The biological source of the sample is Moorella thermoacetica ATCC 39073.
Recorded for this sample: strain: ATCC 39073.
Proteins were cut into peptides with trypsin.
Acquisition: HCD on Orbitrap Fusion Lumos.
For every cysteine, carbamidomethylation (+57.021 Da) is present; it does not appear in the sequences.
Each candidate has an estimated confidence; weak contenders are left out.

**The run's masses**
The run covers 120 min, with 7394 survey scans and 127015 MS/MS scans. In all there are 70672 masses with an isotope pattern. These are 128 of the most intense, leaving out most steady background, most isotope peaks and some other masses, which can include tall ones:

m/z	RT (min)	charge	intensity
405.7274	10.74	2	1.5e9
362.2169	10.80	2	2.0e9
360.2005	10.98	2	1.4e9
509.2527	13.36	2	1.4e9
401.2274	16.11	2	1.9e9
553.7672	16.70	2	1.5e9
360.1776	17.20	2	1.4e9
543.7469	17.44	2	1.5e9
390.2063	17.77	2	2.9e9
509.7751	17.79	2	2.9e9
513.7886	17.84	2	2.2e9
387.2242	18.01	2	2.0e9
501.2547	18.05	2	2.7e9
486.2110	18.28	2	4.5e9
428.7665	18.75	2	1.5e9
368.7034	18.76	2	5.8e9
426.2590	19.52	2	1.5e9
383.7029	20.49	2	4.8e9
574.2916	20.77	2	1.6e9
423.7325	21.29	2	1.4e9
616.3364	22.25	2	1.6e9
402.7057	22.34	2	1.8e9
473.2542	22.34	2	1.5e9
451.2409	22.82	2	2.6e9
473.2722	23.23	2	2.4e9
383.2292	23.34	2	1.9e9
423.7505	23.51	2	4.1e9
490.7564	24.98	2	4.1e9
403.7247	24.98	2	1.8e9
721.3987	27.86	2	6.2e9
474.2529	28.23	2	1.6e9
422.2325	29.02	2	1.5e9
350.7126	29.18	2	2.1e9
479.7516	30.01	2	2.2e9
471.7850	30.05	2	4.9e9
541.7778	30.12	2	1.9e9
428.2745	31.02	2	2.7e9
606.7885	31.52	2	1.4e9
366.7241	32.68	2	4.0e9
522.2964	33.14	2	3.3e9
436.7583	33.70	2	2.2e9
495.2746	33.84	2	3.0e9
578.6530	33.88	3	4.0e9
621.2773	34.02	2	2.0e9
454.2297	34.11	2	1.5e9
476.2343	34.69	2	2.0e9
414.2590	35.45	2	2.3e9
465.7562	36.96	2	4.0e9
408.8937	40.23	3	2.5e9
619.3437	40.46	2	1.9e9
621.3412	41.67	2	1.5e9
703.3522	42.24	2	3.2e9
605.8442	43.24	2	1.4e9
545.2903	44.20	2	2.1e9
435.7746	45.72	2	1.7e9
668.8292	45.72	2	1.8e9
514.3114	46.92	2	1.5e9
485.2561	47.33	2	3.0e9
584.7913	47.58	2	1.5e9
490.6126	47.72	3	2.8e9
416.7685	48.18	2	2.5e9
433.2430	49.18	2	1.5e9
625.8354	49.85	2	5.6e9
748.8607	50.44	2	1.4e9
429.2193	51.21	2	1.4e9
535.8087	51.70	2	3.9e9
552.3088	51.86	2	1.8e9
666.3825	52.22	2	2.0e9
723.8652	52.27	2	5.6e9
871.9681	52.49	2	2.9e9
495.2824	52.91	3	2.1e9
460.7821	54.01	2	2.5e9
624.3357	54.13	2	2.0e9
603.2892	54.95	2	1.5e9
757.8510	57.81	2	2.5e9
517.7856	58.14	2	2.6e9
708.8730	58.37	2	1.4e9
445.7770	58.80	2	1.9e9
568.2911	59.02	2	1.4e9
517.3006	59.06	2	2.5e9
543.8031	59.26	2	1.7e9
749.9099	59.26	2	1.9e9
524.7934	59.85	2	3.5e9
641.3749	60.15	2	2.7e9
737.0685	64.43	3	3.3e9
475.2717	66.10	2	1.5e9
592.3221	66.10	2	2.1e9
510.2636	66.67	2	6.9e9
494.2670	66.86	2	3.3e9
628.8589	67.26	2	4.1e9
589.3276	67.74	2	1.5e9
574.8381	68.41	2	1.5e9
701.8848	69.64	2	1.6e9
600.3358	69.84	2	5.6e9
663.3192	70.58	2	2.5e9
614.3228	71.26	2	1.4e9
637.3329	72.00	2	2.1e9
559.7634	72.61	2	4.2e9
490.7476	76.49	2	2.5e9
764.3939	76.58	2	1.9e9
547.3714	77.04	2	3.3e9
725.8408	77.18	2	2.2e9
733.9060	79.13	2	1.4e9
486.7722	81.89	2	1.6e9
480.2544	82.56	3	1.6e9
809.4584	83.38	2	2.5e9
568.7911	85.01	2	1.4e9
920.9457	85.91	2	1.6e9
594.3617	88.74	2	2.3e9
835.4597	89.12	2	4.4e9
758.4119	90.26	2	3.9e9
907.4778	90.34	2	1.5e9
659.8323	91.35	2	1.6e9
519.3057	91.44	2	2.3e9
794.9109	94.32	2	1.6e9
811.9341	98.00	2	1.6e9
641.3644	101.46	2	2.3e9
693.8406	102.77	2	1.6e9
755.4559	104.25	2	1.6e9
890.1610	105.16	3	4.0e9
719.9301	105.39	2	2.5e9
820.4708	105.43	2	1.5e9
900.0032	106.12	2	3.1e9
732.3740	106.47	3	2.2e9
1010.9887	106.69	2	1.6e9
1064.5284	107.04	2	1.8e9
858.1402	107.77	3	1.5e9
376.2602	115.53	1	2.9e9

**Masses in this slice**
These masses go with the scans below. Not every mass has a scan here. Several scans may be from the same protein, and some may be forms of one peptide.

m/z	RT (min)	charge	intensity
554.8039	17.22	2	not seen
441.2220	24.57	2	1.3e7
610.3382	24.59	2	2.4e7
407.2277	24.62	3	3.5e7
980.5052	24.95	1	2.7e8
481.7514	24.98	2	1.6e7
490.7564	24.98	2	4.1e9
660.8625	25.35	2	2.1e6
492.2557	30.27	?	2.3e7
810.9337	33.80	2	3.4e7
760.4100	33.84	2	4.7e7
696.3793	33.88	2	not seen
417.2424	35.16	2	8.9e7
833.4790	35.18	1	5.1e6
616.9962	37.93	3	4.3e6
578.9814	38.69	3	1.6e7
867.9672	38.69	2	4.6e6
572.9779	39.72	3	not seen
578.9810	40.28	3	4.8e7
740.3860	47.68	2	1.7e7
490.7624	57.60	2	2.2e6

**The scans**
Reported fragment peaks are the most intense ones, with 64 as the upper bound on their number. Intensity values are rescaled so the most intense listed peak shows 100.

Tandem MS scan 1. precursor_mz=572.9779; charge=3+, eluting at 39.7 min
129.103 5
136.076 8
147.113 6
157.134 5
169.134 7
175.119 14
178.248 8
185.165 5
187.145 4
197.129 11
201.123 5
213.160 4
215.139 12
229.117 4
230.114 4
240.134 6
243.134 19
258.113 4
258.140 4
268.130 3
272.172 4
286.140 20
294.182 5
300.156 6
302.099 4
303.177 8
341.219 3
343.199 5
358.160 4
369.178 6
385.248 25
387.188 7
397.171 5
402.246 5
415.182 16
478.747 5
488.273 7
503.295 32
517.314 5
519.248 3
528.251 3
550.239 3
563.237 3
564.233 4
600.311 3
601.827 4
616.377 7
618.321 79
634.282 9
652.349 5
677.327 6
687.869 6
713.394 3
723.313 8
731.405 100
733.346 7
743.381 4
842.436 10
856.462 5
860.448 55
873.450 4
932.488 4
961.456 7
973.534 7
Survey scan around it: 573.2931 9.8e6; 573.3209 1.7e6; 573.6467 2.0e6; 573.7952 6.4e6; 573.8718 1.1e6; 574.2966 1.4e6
Proposed peptide: ITQATSGN[Ammonia-loss]KPTEIVFK
Confidence in the match: 30%
Could also be: another sequence or form - 70%
From: Copper amine oxidase-like protein (Moth_2343, Q2RG10), if the peptide is right
Marked peaks: 129.103 y1-H2O, 147.113 y1, 187.145 a2, 197.129 y3++, 215.139 b2, 294.182 y2, 343.199 b3, 601.827 y11++, 652.349 y12++, 687.869 y13++, 743.381 y14-NH3++

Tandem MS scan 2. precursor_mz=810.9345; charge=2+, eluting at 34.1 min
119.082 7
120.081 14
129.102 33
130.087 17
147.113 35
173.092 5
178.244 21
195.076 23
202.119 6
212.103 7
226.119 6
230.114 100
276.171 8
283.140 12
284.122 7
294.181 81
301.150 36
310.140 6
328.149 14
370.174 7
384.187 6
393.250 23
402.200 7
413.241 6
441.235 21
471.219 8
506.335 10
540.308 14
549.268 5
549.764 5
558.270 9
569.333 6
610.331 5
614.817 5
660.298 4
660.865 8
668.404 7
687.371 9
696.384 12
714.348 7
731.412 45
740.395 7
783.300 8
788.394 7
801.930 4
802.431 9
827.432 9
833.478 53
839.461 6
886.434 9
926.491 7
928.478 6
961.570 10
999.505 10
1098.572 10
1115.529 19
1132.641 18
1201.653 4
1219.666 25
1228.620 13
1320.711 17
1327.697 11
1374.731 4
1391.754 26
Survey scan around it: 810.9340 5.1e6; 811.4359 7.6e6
Proposed peptide: TQATSGNKPTEIVFK
Confidence in the match: 99%
From: Copper amine oxidase-like protein (Moth_2343, Q2RG10)
Marked peaks: 120.081 Imm-F, 129.102 y1-H2O, 130.087 y1-NH3, 147.113 y1, 173.092 int AT, 202.119 a2, 212.103 b2-H2O, 230.114 b2, 276.171 y2-H2O, 283.140 b3-H2O, 284.122 b3-NH3, 294.181 y2, 301.150 b3, 310.140 int PTE-H2O, 328.149 int PTE, 384.187 b4-H2O, 393.250 y3, 402.200 b4, 441.235 int PTEI, 471.219 b5-H2O, 506.335 y4, 549.268 b11-H2O++, 549.764 b11-NH3++, 558.270 b11++, 610.331 y11++, 614.817 b12++, 660.298 b7, 660.865 y12++, 687.371 y13-H2O++, 696.384 y13++, 788.394 b8, 801.930 prec-H2O++, 802.431 prec-NH3++, 833.478 y7, 961.570 y8, 1115.529 b11, 1132.641 y10, 1201.653 y11-H2O, 1219.666 y11, 1228.620 b12, 1320.711 y12, 1327.697 b13, 1374.731 y13-NH3, 1391.754 y13

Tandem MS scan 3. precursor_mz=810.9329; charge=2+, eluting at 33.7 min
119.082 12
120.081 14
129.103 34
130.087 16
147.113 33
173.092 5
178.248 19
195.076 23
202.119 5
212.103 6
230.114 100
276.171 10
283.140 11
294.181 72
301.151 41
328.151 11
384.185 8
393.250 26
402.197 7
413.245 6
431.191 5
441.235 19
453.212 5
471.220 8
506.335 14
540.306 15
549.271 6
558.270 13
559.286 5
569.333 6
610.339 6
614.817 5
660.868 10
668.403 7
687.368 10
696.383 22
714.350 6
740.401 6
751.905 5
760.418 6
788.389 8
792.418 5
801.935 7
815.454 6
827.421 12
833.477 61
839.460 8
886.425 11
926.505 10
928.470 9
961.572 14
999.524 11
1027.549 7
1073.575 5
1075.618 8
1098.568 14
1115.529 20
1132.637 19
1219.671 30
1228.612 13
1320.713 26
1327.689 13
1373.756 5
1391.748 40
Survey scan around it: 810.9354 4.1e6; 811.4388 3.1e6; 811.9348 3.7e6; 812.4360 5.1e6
Same precursor as scan 2 and at about the same time. Shared peaks include that scan's y8, y10, y11, y11++, y12, y12++, y13 and y13++.
Proposed peptide: TQATSGNKPTEIVFK
Confidence in the match: 99%
From: Copper amine oxidase-like protein (Moth_2343, Q2RG10)
Marked peaks: 120.081 Imm-F, 129.103 y1-H2O, 130.087 y1-NH3, 147.113 y1, 173.092 int AT, 202.119 a2, 212.103 b2-H2O, 230.114 b2, 276.171 y2-H2O, 283.140 b3-H2O, 294.181 y2, 301.151 b3, 328.151 int PTE, 384.185 b4-H2O, 393.250 y3, 402.197 b4, 441.235 int PTEI, 471.220 b5-H2O, 506.335 y4, 540.306 int PTEIV, 549.271 b11-H2O++, 558.270 b11++, 610.339 y11++, 614.817 b12++, 660.868 y12++, 687.368 y13-H2O++, 696.383 y13++, 751.905 y14-NH3++, 760.418 y14++, 788.389 b8, 801.935 prec-H2O++, 833.477 y7, 961.572 y8, 1075.618 y9, 1115.529 b11, 1132.637 y10, 1219.671 y11, 1228.612 b12, 1320.713 y12, 1327.689 b13, 1373.756 y13-H2O, 1391.748 y13

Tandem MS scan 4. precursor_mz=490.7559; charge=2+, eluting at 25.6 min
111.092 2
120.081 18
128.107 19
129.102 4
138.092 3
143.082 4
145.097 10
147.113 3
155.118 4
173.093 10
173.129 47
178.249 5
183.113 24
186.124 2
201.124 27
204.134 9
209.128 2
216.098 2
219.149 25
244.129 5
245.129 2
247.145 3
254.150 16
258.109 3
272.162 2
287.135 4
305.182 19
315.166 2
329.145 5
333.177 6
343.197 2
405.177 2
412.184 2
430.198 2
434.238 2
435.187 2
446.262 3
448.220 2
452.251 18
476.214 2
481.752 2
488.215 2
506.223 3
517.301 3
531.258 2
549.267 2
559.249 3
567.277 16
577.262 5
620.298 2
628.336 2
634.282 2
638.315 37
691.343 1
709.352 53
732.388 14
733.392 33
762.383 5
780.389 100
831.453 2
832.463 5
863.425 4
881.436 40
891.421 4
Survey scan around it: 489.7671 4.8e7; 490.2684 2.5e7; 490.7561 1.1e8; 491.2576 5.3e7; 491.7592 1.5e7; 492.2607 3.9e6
Proposed peptide: VTAAADFTGK
Confidence in the match: 99%
From: Copper amine oxidase-like protein (Moth_2343, Q2RG10)
Marked peaks: 120.081 Imm-F, 129.102 y1-H2O, 143.082 int AA, 145.097 int TA-CO, 147.113 y1, 173.093 int TA, 173.129 a2, 183.113 b2-H2O, 186.124 y2-H2O, 201.124 b2, 204.134 y2, 244.129 int TAA, 254.150 b3-H2O, 258.109 int AAD, 272.162 b3, 305.182 y3, 315.166 int TAAA, 329.145 int AAAD, 343.197 b4, 405.177 int AADF, 434.238 y4-H2O, 435.187 int ADFT, 452.251 y4, 481.752 prec-H2O++, 549.267 y5-H2O, 567.277 y5, 638.315 y6, 691.343 y7-H2O, 709.352 y7, 762.383 y8-H2O, 780.389 y8, 863.425 y9-H2O, 881.436 y9
Apparently also in the isolation window: FVSQALGEK/2 at m/z 489.77, with 247.145 b2, 333.177 y3, 446.262 y4, 517.301 y5, 732.388 y7, 831.453 y8

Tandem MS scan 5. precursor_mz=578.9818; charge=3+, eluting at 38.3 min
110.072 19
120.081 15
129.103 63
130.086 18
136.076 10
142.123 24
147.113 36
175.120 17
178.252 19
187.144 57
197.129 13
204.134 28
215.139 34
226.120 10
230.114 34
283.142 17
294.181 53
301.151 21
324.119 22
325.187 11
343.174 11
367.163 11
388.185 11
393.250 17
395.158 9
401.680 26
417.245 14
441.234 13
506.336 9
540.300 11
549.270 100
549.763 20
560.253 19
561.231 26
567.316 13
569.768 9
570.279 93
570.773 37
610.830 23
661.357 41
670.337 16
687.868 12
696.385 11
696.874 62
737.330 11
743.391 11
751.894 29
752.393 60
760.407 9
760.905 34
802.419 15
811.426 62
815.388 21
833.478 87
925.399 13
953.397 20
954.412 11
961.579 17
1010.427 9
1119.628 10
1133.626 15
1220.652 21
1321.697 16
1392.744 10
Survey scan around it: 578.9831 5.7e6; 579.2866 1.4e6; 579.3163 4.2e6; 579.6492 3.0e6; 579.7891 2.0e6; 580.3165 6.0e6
Compared with scan 2, the neutral mass is about 114.07 Da heavier. The peaks in common include that scan's y1, y2, y3, y4, y7 and y8.
Proposed peptide: ITQATSGN[Deamidated]KPTEIVFK
Confidence in the match: 95%
From: Copper amine oxidase-like protein (Moth_2343, Q2RG10)
Marked peaks: 120.081 Imm-F, 129.103 y1-H2O, 130.086 y1-NH3, 147.113 y1, 187.144 a2, 197.129 y3++, 215.139 b2, 230.114 int TQ, 283.142 int TQA-H2O, 294.181 y2, 301.151 int TQA, 325.187 b3-H2O, 388.185 int QATS, 393.250 y3, 417.245 y7++, 441.234 int PTEI, 506.336 y4, 540.300 int PTEIV, 567.316 y10++, 610.830 y11++, 661.357 y12++, 687.868 y13-H2O++, 696.874 y13++, 751.894 y14-H2O++, 752.393 y14-NH3++, 760.905 y14++, 802.419 y15-H2O++, 811.426 y15++, 833.478 y7, 961.579 y8, 1133.626 y10, 1220.652 y11, 1321.697 y12, 1392.744 y13

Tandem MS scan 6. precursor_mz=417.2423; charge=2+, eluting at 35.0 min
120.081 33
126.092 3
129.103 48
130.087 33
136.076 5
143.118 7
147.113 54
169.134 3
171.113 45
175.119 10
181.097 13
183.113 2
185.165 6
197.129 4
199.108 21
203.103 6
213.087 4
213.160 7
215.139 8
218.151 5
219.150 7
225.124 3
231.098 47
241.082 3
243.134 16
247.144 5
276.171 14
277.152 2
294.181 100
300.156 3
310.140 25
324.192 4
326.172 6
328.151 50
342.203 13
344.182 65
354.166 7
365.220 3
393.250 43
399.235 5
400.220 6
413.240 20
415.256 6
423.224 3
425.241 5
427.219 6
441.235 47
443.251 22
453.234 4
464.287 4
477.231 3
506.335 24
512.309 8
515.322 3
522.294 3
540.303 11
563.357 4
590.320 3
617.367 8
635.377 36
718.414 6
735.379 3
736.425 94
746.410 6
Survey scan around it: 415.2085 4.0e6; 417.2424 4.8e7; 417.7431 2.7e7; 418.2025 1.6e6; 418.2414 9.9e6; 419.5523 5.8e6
Against scan 3, the neutral mass is about 787.38 Da lighter. The peaks in common include scan 3's y1, y2, y3 and y4. Shifted by that mass: that scan's b11 to 328.151 (b3 here), b12 to 441.235 (b4 here), b13 to 540.303 (b5 here).
Proposed peptide: PTEIVFK
Confidence in the match: 99%
From: Copper amine oxidase-like protein (Moth_2343, Q2RG10)
Marked peaks: 120.081 Imm-F, 129.103 y1-H2O, 130.087 y1-NH3, 147.113 y1, 171.113 a2, 181.097 b2-H2O, 185.165 int IV-CO, 199.108 b2, 203.103 int TE-CO, 213.087 int TE-H2O, 213.160 int IV, 215.139 int EI-CO, 219.150 int VF-CO, 225.124 int EI-H2O, 231.098 int TE, 243.134 int EI, 247.144 int VF, 276.171 y2-H2O, 277.152 y2-NH3, 294.181 y2, 300.156 a3, 310.140 b3-H2O, 324.192 int EIV-H2O, 326.172 int TEI-H2O, 328.151 b3, 342.203 int EIV, 344.182 int TEI, 393.250 y3, 413.240 a4, 423.224 b4-H2O, 441.235 b4, 443.251 int TEIV, 506.335 y4, 512.309 a5, 522.294 b5-H2O, 540.303 b5, 617.367 y5-H2O, 635.377 y5, 718.414 y6-H2O, 736.425 y6

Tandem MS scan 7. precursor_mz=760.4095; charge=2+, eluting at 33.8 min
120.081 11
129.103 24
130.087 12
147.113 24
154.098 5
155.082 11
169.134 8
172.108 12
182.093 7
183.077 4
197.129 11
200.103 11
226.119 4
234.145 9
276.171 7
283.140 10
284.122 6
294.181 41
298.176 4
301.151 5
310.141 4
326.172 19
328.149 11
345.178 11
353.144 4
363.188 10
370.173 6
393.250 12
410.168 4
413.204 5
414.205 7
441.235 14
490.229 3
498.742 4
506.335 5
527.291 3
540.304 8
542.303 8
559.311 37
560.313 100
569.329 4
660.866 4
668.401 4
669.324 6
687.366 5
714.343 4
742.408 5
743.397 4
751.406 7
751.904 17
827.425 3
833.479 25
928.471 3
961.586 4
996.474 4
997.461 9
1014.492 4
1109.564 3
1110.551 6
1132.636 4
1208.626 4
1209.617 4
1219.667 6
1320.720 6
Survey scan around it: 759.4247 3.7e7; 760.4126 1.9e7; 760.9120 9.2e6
Against scan 3, this peptide measures about 101.05 Da lighter. Recurring here: scan 3's y2, y3, y4, y7, y10, y11, y12 and y12++. Moved by the same mass: scan 3's b3 to 200.103 (b2 here), b4 to 301.151 (b3 here), b11 to 1014.492 (b10 here).
Proposed peptide: QATSGNKPTEIVFK
Confidence in the match: 99%
From: Copper amine oxidase-like protein (Moth_2343, Q2RG10)
Marked peaks: 120.081 Imm-F, 129.103 y1-H2O, 130.087 y1-NH3, 147.113 y1, 172.108 a2, 182.093 b2-H2O, 183.077 b2-NH3, 200.103 b2, 276.171 y2-H2O, 283.140 b3-H2O, 284.122 b3-NH3, 294.181 y2, 301.151 b3, 310.141 int PTE-H2O, 328.149 int PTE, 370.173 b4-H2O, 393.250 y3, 441.235 int PTEI, 498.742 b10-H2O++, 506.335 y4, 540.304 int PTEIV, 660.866 y12++, 751.406 prec-H2O++, 751.904 prec-NH3++, 833.479 y7, 996.474 b10-H2O, 997.461 b10-NH3, 1014.492 b10, 1109.564 b11-H2O, 1110.551 b11-NH3, 1132.636 y10, 1208.626 b12-H2O, 1209.617 b12-NH3, 1219.667 y11, 1320.720 y12

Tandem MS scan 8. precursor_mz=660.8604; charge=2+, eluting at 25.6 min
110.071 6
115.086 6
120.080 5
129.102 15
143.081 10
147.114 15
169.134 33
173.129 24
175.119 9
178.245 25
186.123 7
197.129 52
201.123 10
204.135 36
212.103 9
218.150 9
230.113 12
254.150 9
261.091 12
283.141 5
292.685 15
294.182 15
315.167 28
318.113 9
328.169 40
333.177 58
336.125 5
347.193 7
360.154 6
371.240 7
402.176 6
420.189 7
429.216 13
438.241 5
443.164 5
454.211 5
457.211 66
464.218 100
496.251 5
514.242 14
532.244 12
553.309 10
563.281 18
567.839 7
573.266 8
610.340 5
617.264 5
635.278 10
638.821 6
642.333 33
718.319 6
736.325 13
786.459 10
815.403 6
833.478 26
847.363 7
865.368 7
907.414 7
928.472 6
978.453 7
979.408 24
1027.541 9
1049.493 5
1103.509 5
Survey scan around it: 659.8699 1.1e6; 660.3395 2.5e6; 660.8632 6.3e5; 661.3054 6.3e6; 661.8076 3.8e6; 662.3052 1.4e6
Relative to scan 7, this peptide measures about 199.10 Da lighter. Shared peaks include scan 7's y1, y2 and y7. Moved by the same mass: scan 7's b10 to 815.403 (b8 here).
Proposed peptide: TSGNKPTEIVFK
Confidence in the match: 90%
From: Copper amine oxidase-like protein (Moth_2343, Q2RG10)
Marked peaks: 120.080 Imm-F, 129.102 y1-H2O, 147.114 y1, 294.182 y2, 360.154 b4, 610.340 y11++, 815.403 b8, 833.478 y7, 928.472 b9, 1027.541 b10

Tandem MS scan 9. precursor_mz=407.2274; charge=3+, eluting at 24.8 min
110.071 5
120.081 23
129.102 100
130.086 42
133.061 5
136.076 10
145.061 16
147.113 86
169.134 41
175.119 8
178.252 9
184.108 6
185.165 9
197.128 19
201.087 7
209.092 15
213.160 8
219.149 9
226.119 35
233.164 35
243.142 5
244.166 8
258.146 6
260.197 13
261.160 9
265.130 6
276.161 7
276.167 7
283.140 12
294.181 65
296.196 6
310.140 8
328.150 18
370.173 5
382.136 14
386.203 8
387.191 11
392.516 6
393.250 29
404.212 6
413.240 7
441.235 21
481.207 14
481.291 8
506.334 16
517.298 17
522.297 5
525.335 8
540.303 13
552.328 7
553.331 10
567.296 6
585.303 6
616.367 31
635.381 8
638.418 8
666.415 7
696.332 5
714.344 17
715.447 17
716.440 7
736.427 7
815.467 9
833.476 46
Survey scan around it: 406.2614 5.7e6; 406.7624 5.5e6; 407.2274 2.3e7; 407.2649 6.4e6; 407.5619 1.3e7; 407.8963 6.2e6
Compared with scan 8, the neutral mass is about 101.05 Da lighter. The peaks in common include that scan's y1, y2 and y7. Moved by the same mass: that scan's b8 to 714.344 (b7 here).
Proposed peptide: SGNKPTEIVFK
Confidence in the match: 99%
From: Copper amine oxidase-like protein (Moth_2343, Q2RG10)
Marked peaks: 120.081 Imm-F, 129.102 y1-H2O, 130.086 y1-NH3, 145.061 b2, 147.113 y1, 185.165 int IV-CO, 197.128 y3++, 213.160 int IV, 294.181 y2, 310.140 int PTE-H2O, 328.150 int PTE, 370.173 b4-NH3, 393.250 y3, 441.235 int PTEI, 481.291 y8++, 506.334 y4, 540.303 int PTEIV, 567.296 b6-H2O, 585.303 b6, 635.381 y5, 696.332 b7-H2O, 714.344 b7, 736.427 y6, 815.467 y7-H2O, 833.476 y7

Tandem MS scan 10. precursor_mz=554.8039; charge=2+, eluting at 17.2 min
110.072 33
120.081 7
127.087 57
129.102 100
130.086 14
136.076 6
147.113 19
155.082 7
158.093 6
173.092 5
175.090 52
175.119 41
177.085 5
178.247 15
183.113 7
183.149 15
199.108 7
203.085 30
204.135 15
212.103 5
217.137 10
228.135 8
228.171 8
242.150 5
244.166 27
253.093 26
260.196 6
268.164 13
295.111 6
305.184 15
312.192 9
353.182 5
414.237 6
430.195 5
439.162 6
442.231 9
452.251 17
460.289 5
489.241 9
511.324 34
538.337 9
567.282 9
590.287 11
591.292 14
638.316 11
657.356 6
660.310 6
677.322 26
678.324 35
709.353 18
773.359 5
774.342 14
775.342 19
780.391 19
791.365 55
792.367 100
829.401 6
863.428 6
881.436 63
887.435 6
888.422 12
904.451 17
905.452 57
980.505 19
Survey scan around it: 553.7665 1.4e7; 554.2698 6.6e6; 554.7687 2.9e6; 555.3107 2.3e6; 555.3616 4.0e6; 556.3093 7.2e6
Relative to scan 4, the neutral mass is about 128.10 Da heavier. Shared peaks include that scan's y2, y3, y4, y5, y6, y7, y8 and y9.
Proposed peptide: KVTAAADFTGK
Confidence in the match: 99%
From: Copper amine oxidase-like protein (Moth_2343, Q2RG10)
Marked peaks: 120.081 Imm-F, 129.102 y1-H2O, 130.086 y1-NH3, 147.113 y1, 204.135 y2, 228.171 b2, 305.184 y3, 312.192 b3-NH3, 452.251 y4, 567.282 y5, 638.316 y6, 657.356 b7, 709.353 y7, 780.391 y8, 863.428 y9-H2O, 881.436 y9, 980.505 y10

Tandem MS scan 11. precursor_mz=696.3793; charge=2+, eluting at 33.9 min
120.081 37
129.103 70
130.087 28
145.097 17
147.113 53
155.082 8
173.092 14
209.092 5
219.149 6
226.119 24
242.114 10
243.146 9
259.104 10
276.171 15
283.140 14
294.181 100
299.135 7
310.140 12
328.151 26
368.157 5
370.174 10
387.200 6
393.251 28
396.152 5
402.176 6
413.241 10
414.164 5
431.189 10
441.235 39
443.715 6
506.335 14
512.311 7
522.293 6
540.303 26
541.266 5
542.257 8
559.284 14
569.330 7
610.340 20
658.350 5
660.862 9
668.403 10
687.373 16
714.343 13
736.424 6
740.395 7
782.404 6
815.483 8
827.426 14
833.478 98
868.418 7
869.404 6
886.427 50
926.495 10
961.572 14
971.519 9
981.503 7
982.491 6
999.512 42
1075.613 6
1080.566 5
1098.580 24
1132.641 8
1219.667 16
Against scan 8, the neutral mass is about 71.04 Da heavier. Recurring here: that scan's y1, y2, y7 and y11++. Moved by the same mass: that scan's b4 to 431.189 (b5 here), b8 to 886.427 (b9 here), b9 to 999.512 (b10 here), b10 to 1098.580 (b11 here).
Proposed peptide: ATSGNKPTEIVFK
Confidence in the match: 99%
From: Copper amine oxidase-like protein (Moth_2343, Q2RG10)
Marked peaks: 120.081 Imm-F, 129.103 y1-H2O, 130.087 y1-NH3, 145.097 a2, 147.113 y1, 155.082 b2-H2O, 173.092 b2, 242.114 b3-H2O, 243.146 int NK, 259.104 int SGN, 276.171 y2-H2O, 294.181 y2, 299.135 b4-H2O, 310.140 int PTE-H2O, 328.151 int PTE, 387.200 int SGNK, 393.251 y3, 414.164 b5-NH3, 431.189 b5, 441.235 int PTEI, 443.715 b9++, 506.335 y4, 540.303 int PTEIV, 542.257 b6-NH3, 559.284 b6, 610.340 y11++, 660.862 y12++, 687.373 prec-H2O++, 736.424 y6, 833.478 y7, 868.418 b9-H2O, 869.404 b9-NH3, 886.427 b9, 961.572 y8, 971.519 a10, 981.503 b10-H2O, 982.491 b10-NH3, 999.512 b10, 1075.613 y9, 1080.566 b11-H2O, 1098.580 b11, 1132.641 y10, 1219.667 y11

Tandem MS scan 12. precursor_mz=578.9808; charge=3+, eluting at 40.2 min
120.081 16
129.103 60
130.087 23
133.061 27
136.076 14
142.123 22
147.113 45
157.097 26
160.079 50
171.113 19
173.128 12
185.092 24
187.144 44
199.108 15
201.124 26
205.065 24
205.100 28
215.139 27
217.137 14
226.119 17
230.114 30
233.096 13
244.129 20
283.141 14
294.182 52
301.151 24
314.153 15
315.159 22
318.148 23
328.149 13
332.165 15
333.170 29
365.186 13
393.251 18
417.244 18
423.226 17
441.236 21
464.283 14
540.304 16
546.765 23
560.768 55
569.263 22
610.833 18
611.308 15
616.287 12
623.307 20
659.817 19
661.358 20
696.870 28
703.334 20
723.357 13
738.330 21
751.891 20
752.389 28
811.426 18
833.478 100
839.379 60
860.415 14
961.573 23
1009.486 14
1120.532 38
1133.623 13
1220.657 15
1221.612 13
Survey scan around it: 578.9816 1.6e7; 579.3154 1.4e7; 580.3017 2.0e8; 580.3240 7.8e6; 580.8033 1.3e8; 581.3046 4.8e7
The same precursor as scan 5, but 2 min later. Shared peaks include that scan's y7++, y8, y10, y11, y11++, y12++, y13++ and y15++.
Proposed peptide: ITQATSGN[Deamidated]KPTEIVFK
Confidence in the match: 95%
From: Copper amine oxidase-like protein (Moth_2343, Q2RG10)
Marked peaks: 120.081 Imm-F, 129.103 y1-H2O, 130.087 y1-NH3, 147.113 y1, 187.144 a2, 215.139 b2, 283.141 int TQA-H2O, 294.182 y2, 301.151 int TQA, 328.149 int PTE, 393.251 y3, 417.244 y7++, 441.236 int PTEI, 540.304 int PTEIV, 610.833 y11++, 661.358 y12++, 696.870 y13++, 751.891 y14-H2O++, 752.389 y14-NH3++, 811.426 y15++, 833.478 y7, 961.573 y8, 1133.623 y10, 1220.657 y11

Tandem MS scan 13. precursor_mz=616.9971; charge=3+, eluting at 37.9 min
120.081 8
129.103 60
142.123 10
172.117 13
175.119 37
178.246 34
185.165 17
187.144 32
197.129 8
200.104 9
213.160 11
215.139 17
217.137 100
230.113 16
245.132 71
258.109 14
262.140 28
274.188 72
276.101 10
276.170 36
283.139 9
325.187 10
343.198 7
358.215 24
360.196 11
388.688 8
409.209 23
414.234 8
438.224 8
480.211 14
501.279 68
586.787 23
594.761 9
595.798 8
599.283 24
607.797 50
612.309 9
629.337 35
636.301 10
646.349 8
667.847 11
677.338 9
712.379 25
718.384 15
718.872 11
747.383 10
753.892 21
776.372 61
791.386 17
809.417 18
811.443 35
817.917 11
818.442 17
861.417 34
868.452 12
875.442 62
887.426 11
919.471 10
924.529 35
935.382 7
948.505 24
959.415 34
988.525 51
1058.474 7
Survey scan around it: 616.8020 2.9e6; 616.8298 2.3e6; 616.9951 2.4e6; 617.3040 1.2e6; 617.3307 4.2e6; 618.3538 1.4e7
Against scan 5, this peptide measures about 114.05 Da heavier. Recurring here: scan 5's b2. Shifted by that mass, divided by the ion's charge: that scan's y11++ to 667.847 (y12++ here), y12++ to 718.384 (y13++ here), y13++ to 753.892 (y14++ here), y14++ to 817.917 (y15++ here), y15++ to 868.452 (y16++ here).
Proposed peptide: ITQATSGNKPTEIVFKD
Confidence in the match: 99%
From: Copper amine oxidase-like protein (Moth_2343, Q2RG10)
Marked peaks: 120.081 Imm-F, 187.144 a2, 197.129 b2-H2O, 215.139 b2, 262.140 y2, 325.187 b3-H2O, 343.198 b3, 409.209 y3, 414.234 b4, 667.847 y12++, 712.379 b14-NH3++, 718.384 y13++, 753.892 y14++, 809.417 y15-NH3++, 817.917 y15++, 868.452 y16++, 948.505 y8

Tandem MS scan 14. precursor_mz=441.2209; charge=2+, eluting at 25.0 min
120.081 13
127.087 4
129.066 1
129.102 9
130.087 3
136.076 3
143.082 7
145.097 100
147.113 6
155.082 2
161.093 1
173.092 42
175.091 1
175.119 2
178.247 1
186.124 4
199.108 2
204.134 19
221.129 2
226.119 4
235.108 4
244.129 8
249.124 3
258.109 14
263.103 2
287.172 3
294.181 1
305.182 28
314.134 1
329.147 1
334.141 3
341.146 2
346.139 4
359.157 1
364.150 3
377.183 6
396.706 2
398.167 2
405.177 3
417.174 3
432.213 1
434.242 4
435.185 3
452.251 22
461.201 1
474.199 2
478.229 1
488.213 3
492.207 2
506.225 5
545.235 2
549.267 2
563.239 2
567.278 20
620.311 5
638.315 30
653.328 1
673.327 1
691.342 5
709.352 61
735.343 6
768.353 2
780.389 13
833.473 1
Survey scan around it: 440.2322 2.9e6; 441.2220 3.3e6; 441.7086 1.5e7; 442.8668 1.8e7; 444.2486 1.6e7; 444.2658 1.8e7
Compared with scan 4, the neutral mass is about 99.07 Da lighter. Shared peaks include that scan's y1, y2, y3, y4, y5, y6, y7 and y8. Moved by the same mass: that scan's b3 to 173.092 (b2 here), b4 to 244.129 (b3 here).
Proposed peptide: TAAADFTGK
Confidence in the match: 99%
From: Copper amine oxidase-like protein (Moth_2343, Q2RG10)
Marked peaks: 120.081 Imm-F, 129.102 y1-H2O, 130.087 y1-NH3, 143.082 int AA, 145.097 a2, 147.113 y1, 155.082 b2-H2O, 173.092 b2, 186.124 y2-H2O, 204.134 y2, 221.129 int FT-CO, 226.119 b3-H2O, 235.108 int DF-CO, 244.129 b3, 249.124 int FT, 258.109 int AAD, 263.103 int DF, 287.172 y3-H2O, 305.182 y3, 329.147 int AAAD, 334.141 int ADF, 346.139 int DFT-H2O, 364.150 int DFT, 405.177 int AADF, 432.213 prec-H2O++, 434.242 y4-H2O, 435.185 int ADFT, 452.251 y4, 549.267 y5-H2O, 567.278 y5, 638.315 y6, 691.342 y7-H2O, 709.352 y7, 780.389 y8

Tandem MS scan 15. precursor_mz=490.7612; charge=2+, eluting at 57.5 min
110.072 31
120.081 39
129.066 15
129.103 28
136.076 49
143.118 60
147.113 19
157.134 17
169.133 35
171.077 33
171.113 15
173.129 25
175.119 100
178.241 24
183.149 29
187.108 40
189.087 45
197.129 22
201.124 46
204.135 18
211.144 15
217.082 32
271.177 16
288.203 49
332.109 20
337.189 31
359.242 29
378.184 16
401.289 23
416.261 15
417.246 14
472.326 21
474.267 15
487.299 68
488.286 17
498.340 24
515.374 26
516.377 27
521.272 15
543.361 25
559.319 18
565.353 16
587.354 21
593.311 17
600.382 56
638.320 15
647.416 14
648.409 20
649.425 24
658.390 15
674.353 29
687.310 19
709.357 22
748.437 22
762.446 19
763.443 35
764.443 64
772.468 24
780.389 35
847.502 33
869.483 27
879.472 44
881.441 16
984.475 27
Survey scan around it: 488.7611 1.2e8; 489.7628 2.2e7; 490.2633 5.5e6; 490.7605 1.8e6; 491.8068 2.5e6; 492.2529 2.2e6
Same precursor as scan 4, but 32 min later. Shared peaks include that scan's b2, y1, y2, y6, y7, y8 and y9.
Proposed peptide: VTAAADFTGK
Confidence in the match: 90%
From: Copper amine oxidase-like protein (Moth_2343, Q2RG10)
Marked peaks: 120.081 Imm-F, 129.103 y1-H2O, 147.113 y1, 173.129 a2, 187.108 y2-NH3, 201.124 b2, 204.135 y2, 638.320 y6, 709.357 y7, 780.389 y8, 881.441 y9

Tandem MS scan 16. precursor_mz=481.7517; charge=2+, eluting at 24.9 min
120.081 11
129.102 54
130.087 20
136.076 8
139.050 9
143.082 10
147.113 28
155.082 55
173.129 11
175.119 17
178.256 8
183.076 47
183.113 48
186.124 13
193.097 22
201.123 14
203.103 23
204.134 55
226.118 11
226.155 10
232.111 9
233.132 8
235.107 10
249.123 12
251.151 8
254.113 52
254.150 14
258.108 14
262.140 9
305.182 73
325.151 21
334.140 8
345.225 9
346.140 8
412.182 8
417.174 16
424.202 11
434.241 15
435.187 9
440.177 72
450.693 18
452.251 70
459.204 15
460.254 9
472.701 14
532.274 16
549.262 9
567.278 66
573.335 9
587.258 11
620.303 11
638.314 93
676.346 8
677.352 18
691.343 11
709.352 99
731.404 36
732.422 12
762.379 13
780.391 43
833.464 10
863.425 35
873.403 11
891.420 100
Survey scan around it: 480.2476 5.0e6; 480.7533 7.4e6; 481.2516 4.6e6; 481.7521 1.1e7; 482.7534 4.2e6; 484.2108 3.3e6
Relative to scan 4, the neutral mass is about 18.01 Da lighter. The peaks in common include that scan's y1, y2, y3, y4, y5, y6, y7 and y8. Moved by the same mass: that scan's b2 to 183.113, b3 to 254.150, y9 to 863.425.
Proposed peptide: VT[Dehydrated]AAADFTGK
Confidence in the match: 85%
Could also be: another sequence or form - 15%
From: Copper amine oxidase-like protein (Moth_2343, Q2RG10)
Marked peaks: 120.081 Imm-F, 129.102 y1-H2O, 130.087 y1-NH3, 143.082 int AA, 147.113 y1, 155.082 int T[Dehydrated]A, 183.113 b2, 186.124 y2-H2O, 204.134 y2, 226.118 int T[Dehydrated]AA, 226.155 a3, 249.123 int FT, 254.150 b3, 258.108 int AAD, 305.182 y3, 334.140 int ADF, 434.241 y4-H2O, 435.187 int ADFT, 452.251 y4, 549.262 y5-H2O, 567.278 y5, 620.303 y6-H2O, 638.314 y6, 691.343 y7-H2O, 709.352 y7, 762.379 y8-H2O, 780.391 y8, 863.425 y9

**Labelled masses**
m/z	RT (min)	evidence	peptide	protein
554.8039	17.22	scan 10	KVTAAADFTGK	Copper amine oxidase-like protein (Q2RG10)
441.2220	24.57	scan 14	TAAADFTGK	Copper amine oxidase-like protein (Q2RG10)
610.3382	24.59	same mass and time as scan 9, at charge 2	SGNKPTEIVFK	Copper amine oxidase-like protein (Q2RG10)
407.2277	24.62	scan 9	SGNKPTEIVFK	Copper amine oxidase-like protein (Q2RG10)
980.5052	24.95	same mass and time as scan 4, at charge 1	VTAAADFTGK	Copper amine oxidase-like protein (Q2RG10)
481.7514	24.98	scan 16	VT[Dehydrated]AAADFTGK	Copper amine oxidase-like protein (Q2RG10)
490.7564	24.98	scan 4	VTAAADFTGK	Copper amine oxidase-like protein (Q2RG10)
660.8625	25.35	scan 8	TSGNKPTEIVFK	Copper amine oxidase-like protein (Q2RG10)
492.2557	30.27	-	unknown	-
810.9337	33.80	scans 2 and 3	TQATSGNKPTEIVFK	Copper amine oxidase-like protein (Q2RG10)
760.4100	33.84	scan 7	QATSGNKPTEIVFK	Copper amine oxidase-like protein (Q2RG10)
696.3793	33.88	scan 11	ATSGNKPTEIVFK	Copper amine oxidase-like protein (Q2RG10)
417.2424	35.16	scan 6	PTEIVFK	Copper amine oxidase-like protein (Q2RG10)
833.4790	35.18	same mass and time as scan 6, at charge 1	PTEIVFK	Copper amine oxidase-like protein (Q2RG10)
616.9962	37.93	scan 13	ITQATSGNKPTEIVFKD	Copper amine oxidase-like protein (Q2RG10)
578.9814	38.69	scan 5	ITQATSGN[Deamidated]KPTEIVFK	Copper amine oxidase-like protein (Q2RG10)
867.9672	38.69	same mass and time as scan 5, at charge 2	ITQATSGN[Deamidated]KPTEIVFK	Copper amine oxidase-like protein (Q2RG10)
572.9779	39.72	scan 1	ITQATSGN[Ammonia-loss]KPTEIVFK (only a guess)	Copper amine oxidase-like protein (Q2RG10), if the peptide is right
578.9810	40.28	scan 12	ITQATSGN[Deamidated]KPTEIVFK	Copper amine oxidase-like protein (Q2RG10)
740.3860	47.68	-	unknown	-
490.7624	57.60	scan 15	VTAAADFTGK	Copper amine oxidase-like protein (Q2RG10)

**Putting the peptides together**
- Scans 2, 3, 4, 5, 6, 7, 8, 9, 10, 11, 12, 13, 14, 15 and 16: 11 peptides of Copper amine oxidase-like protein (Moth_2343, Q2RG10). These scans cover residues 406-422 and 424-434 of its 751 residues. Scan 1 may belong here too.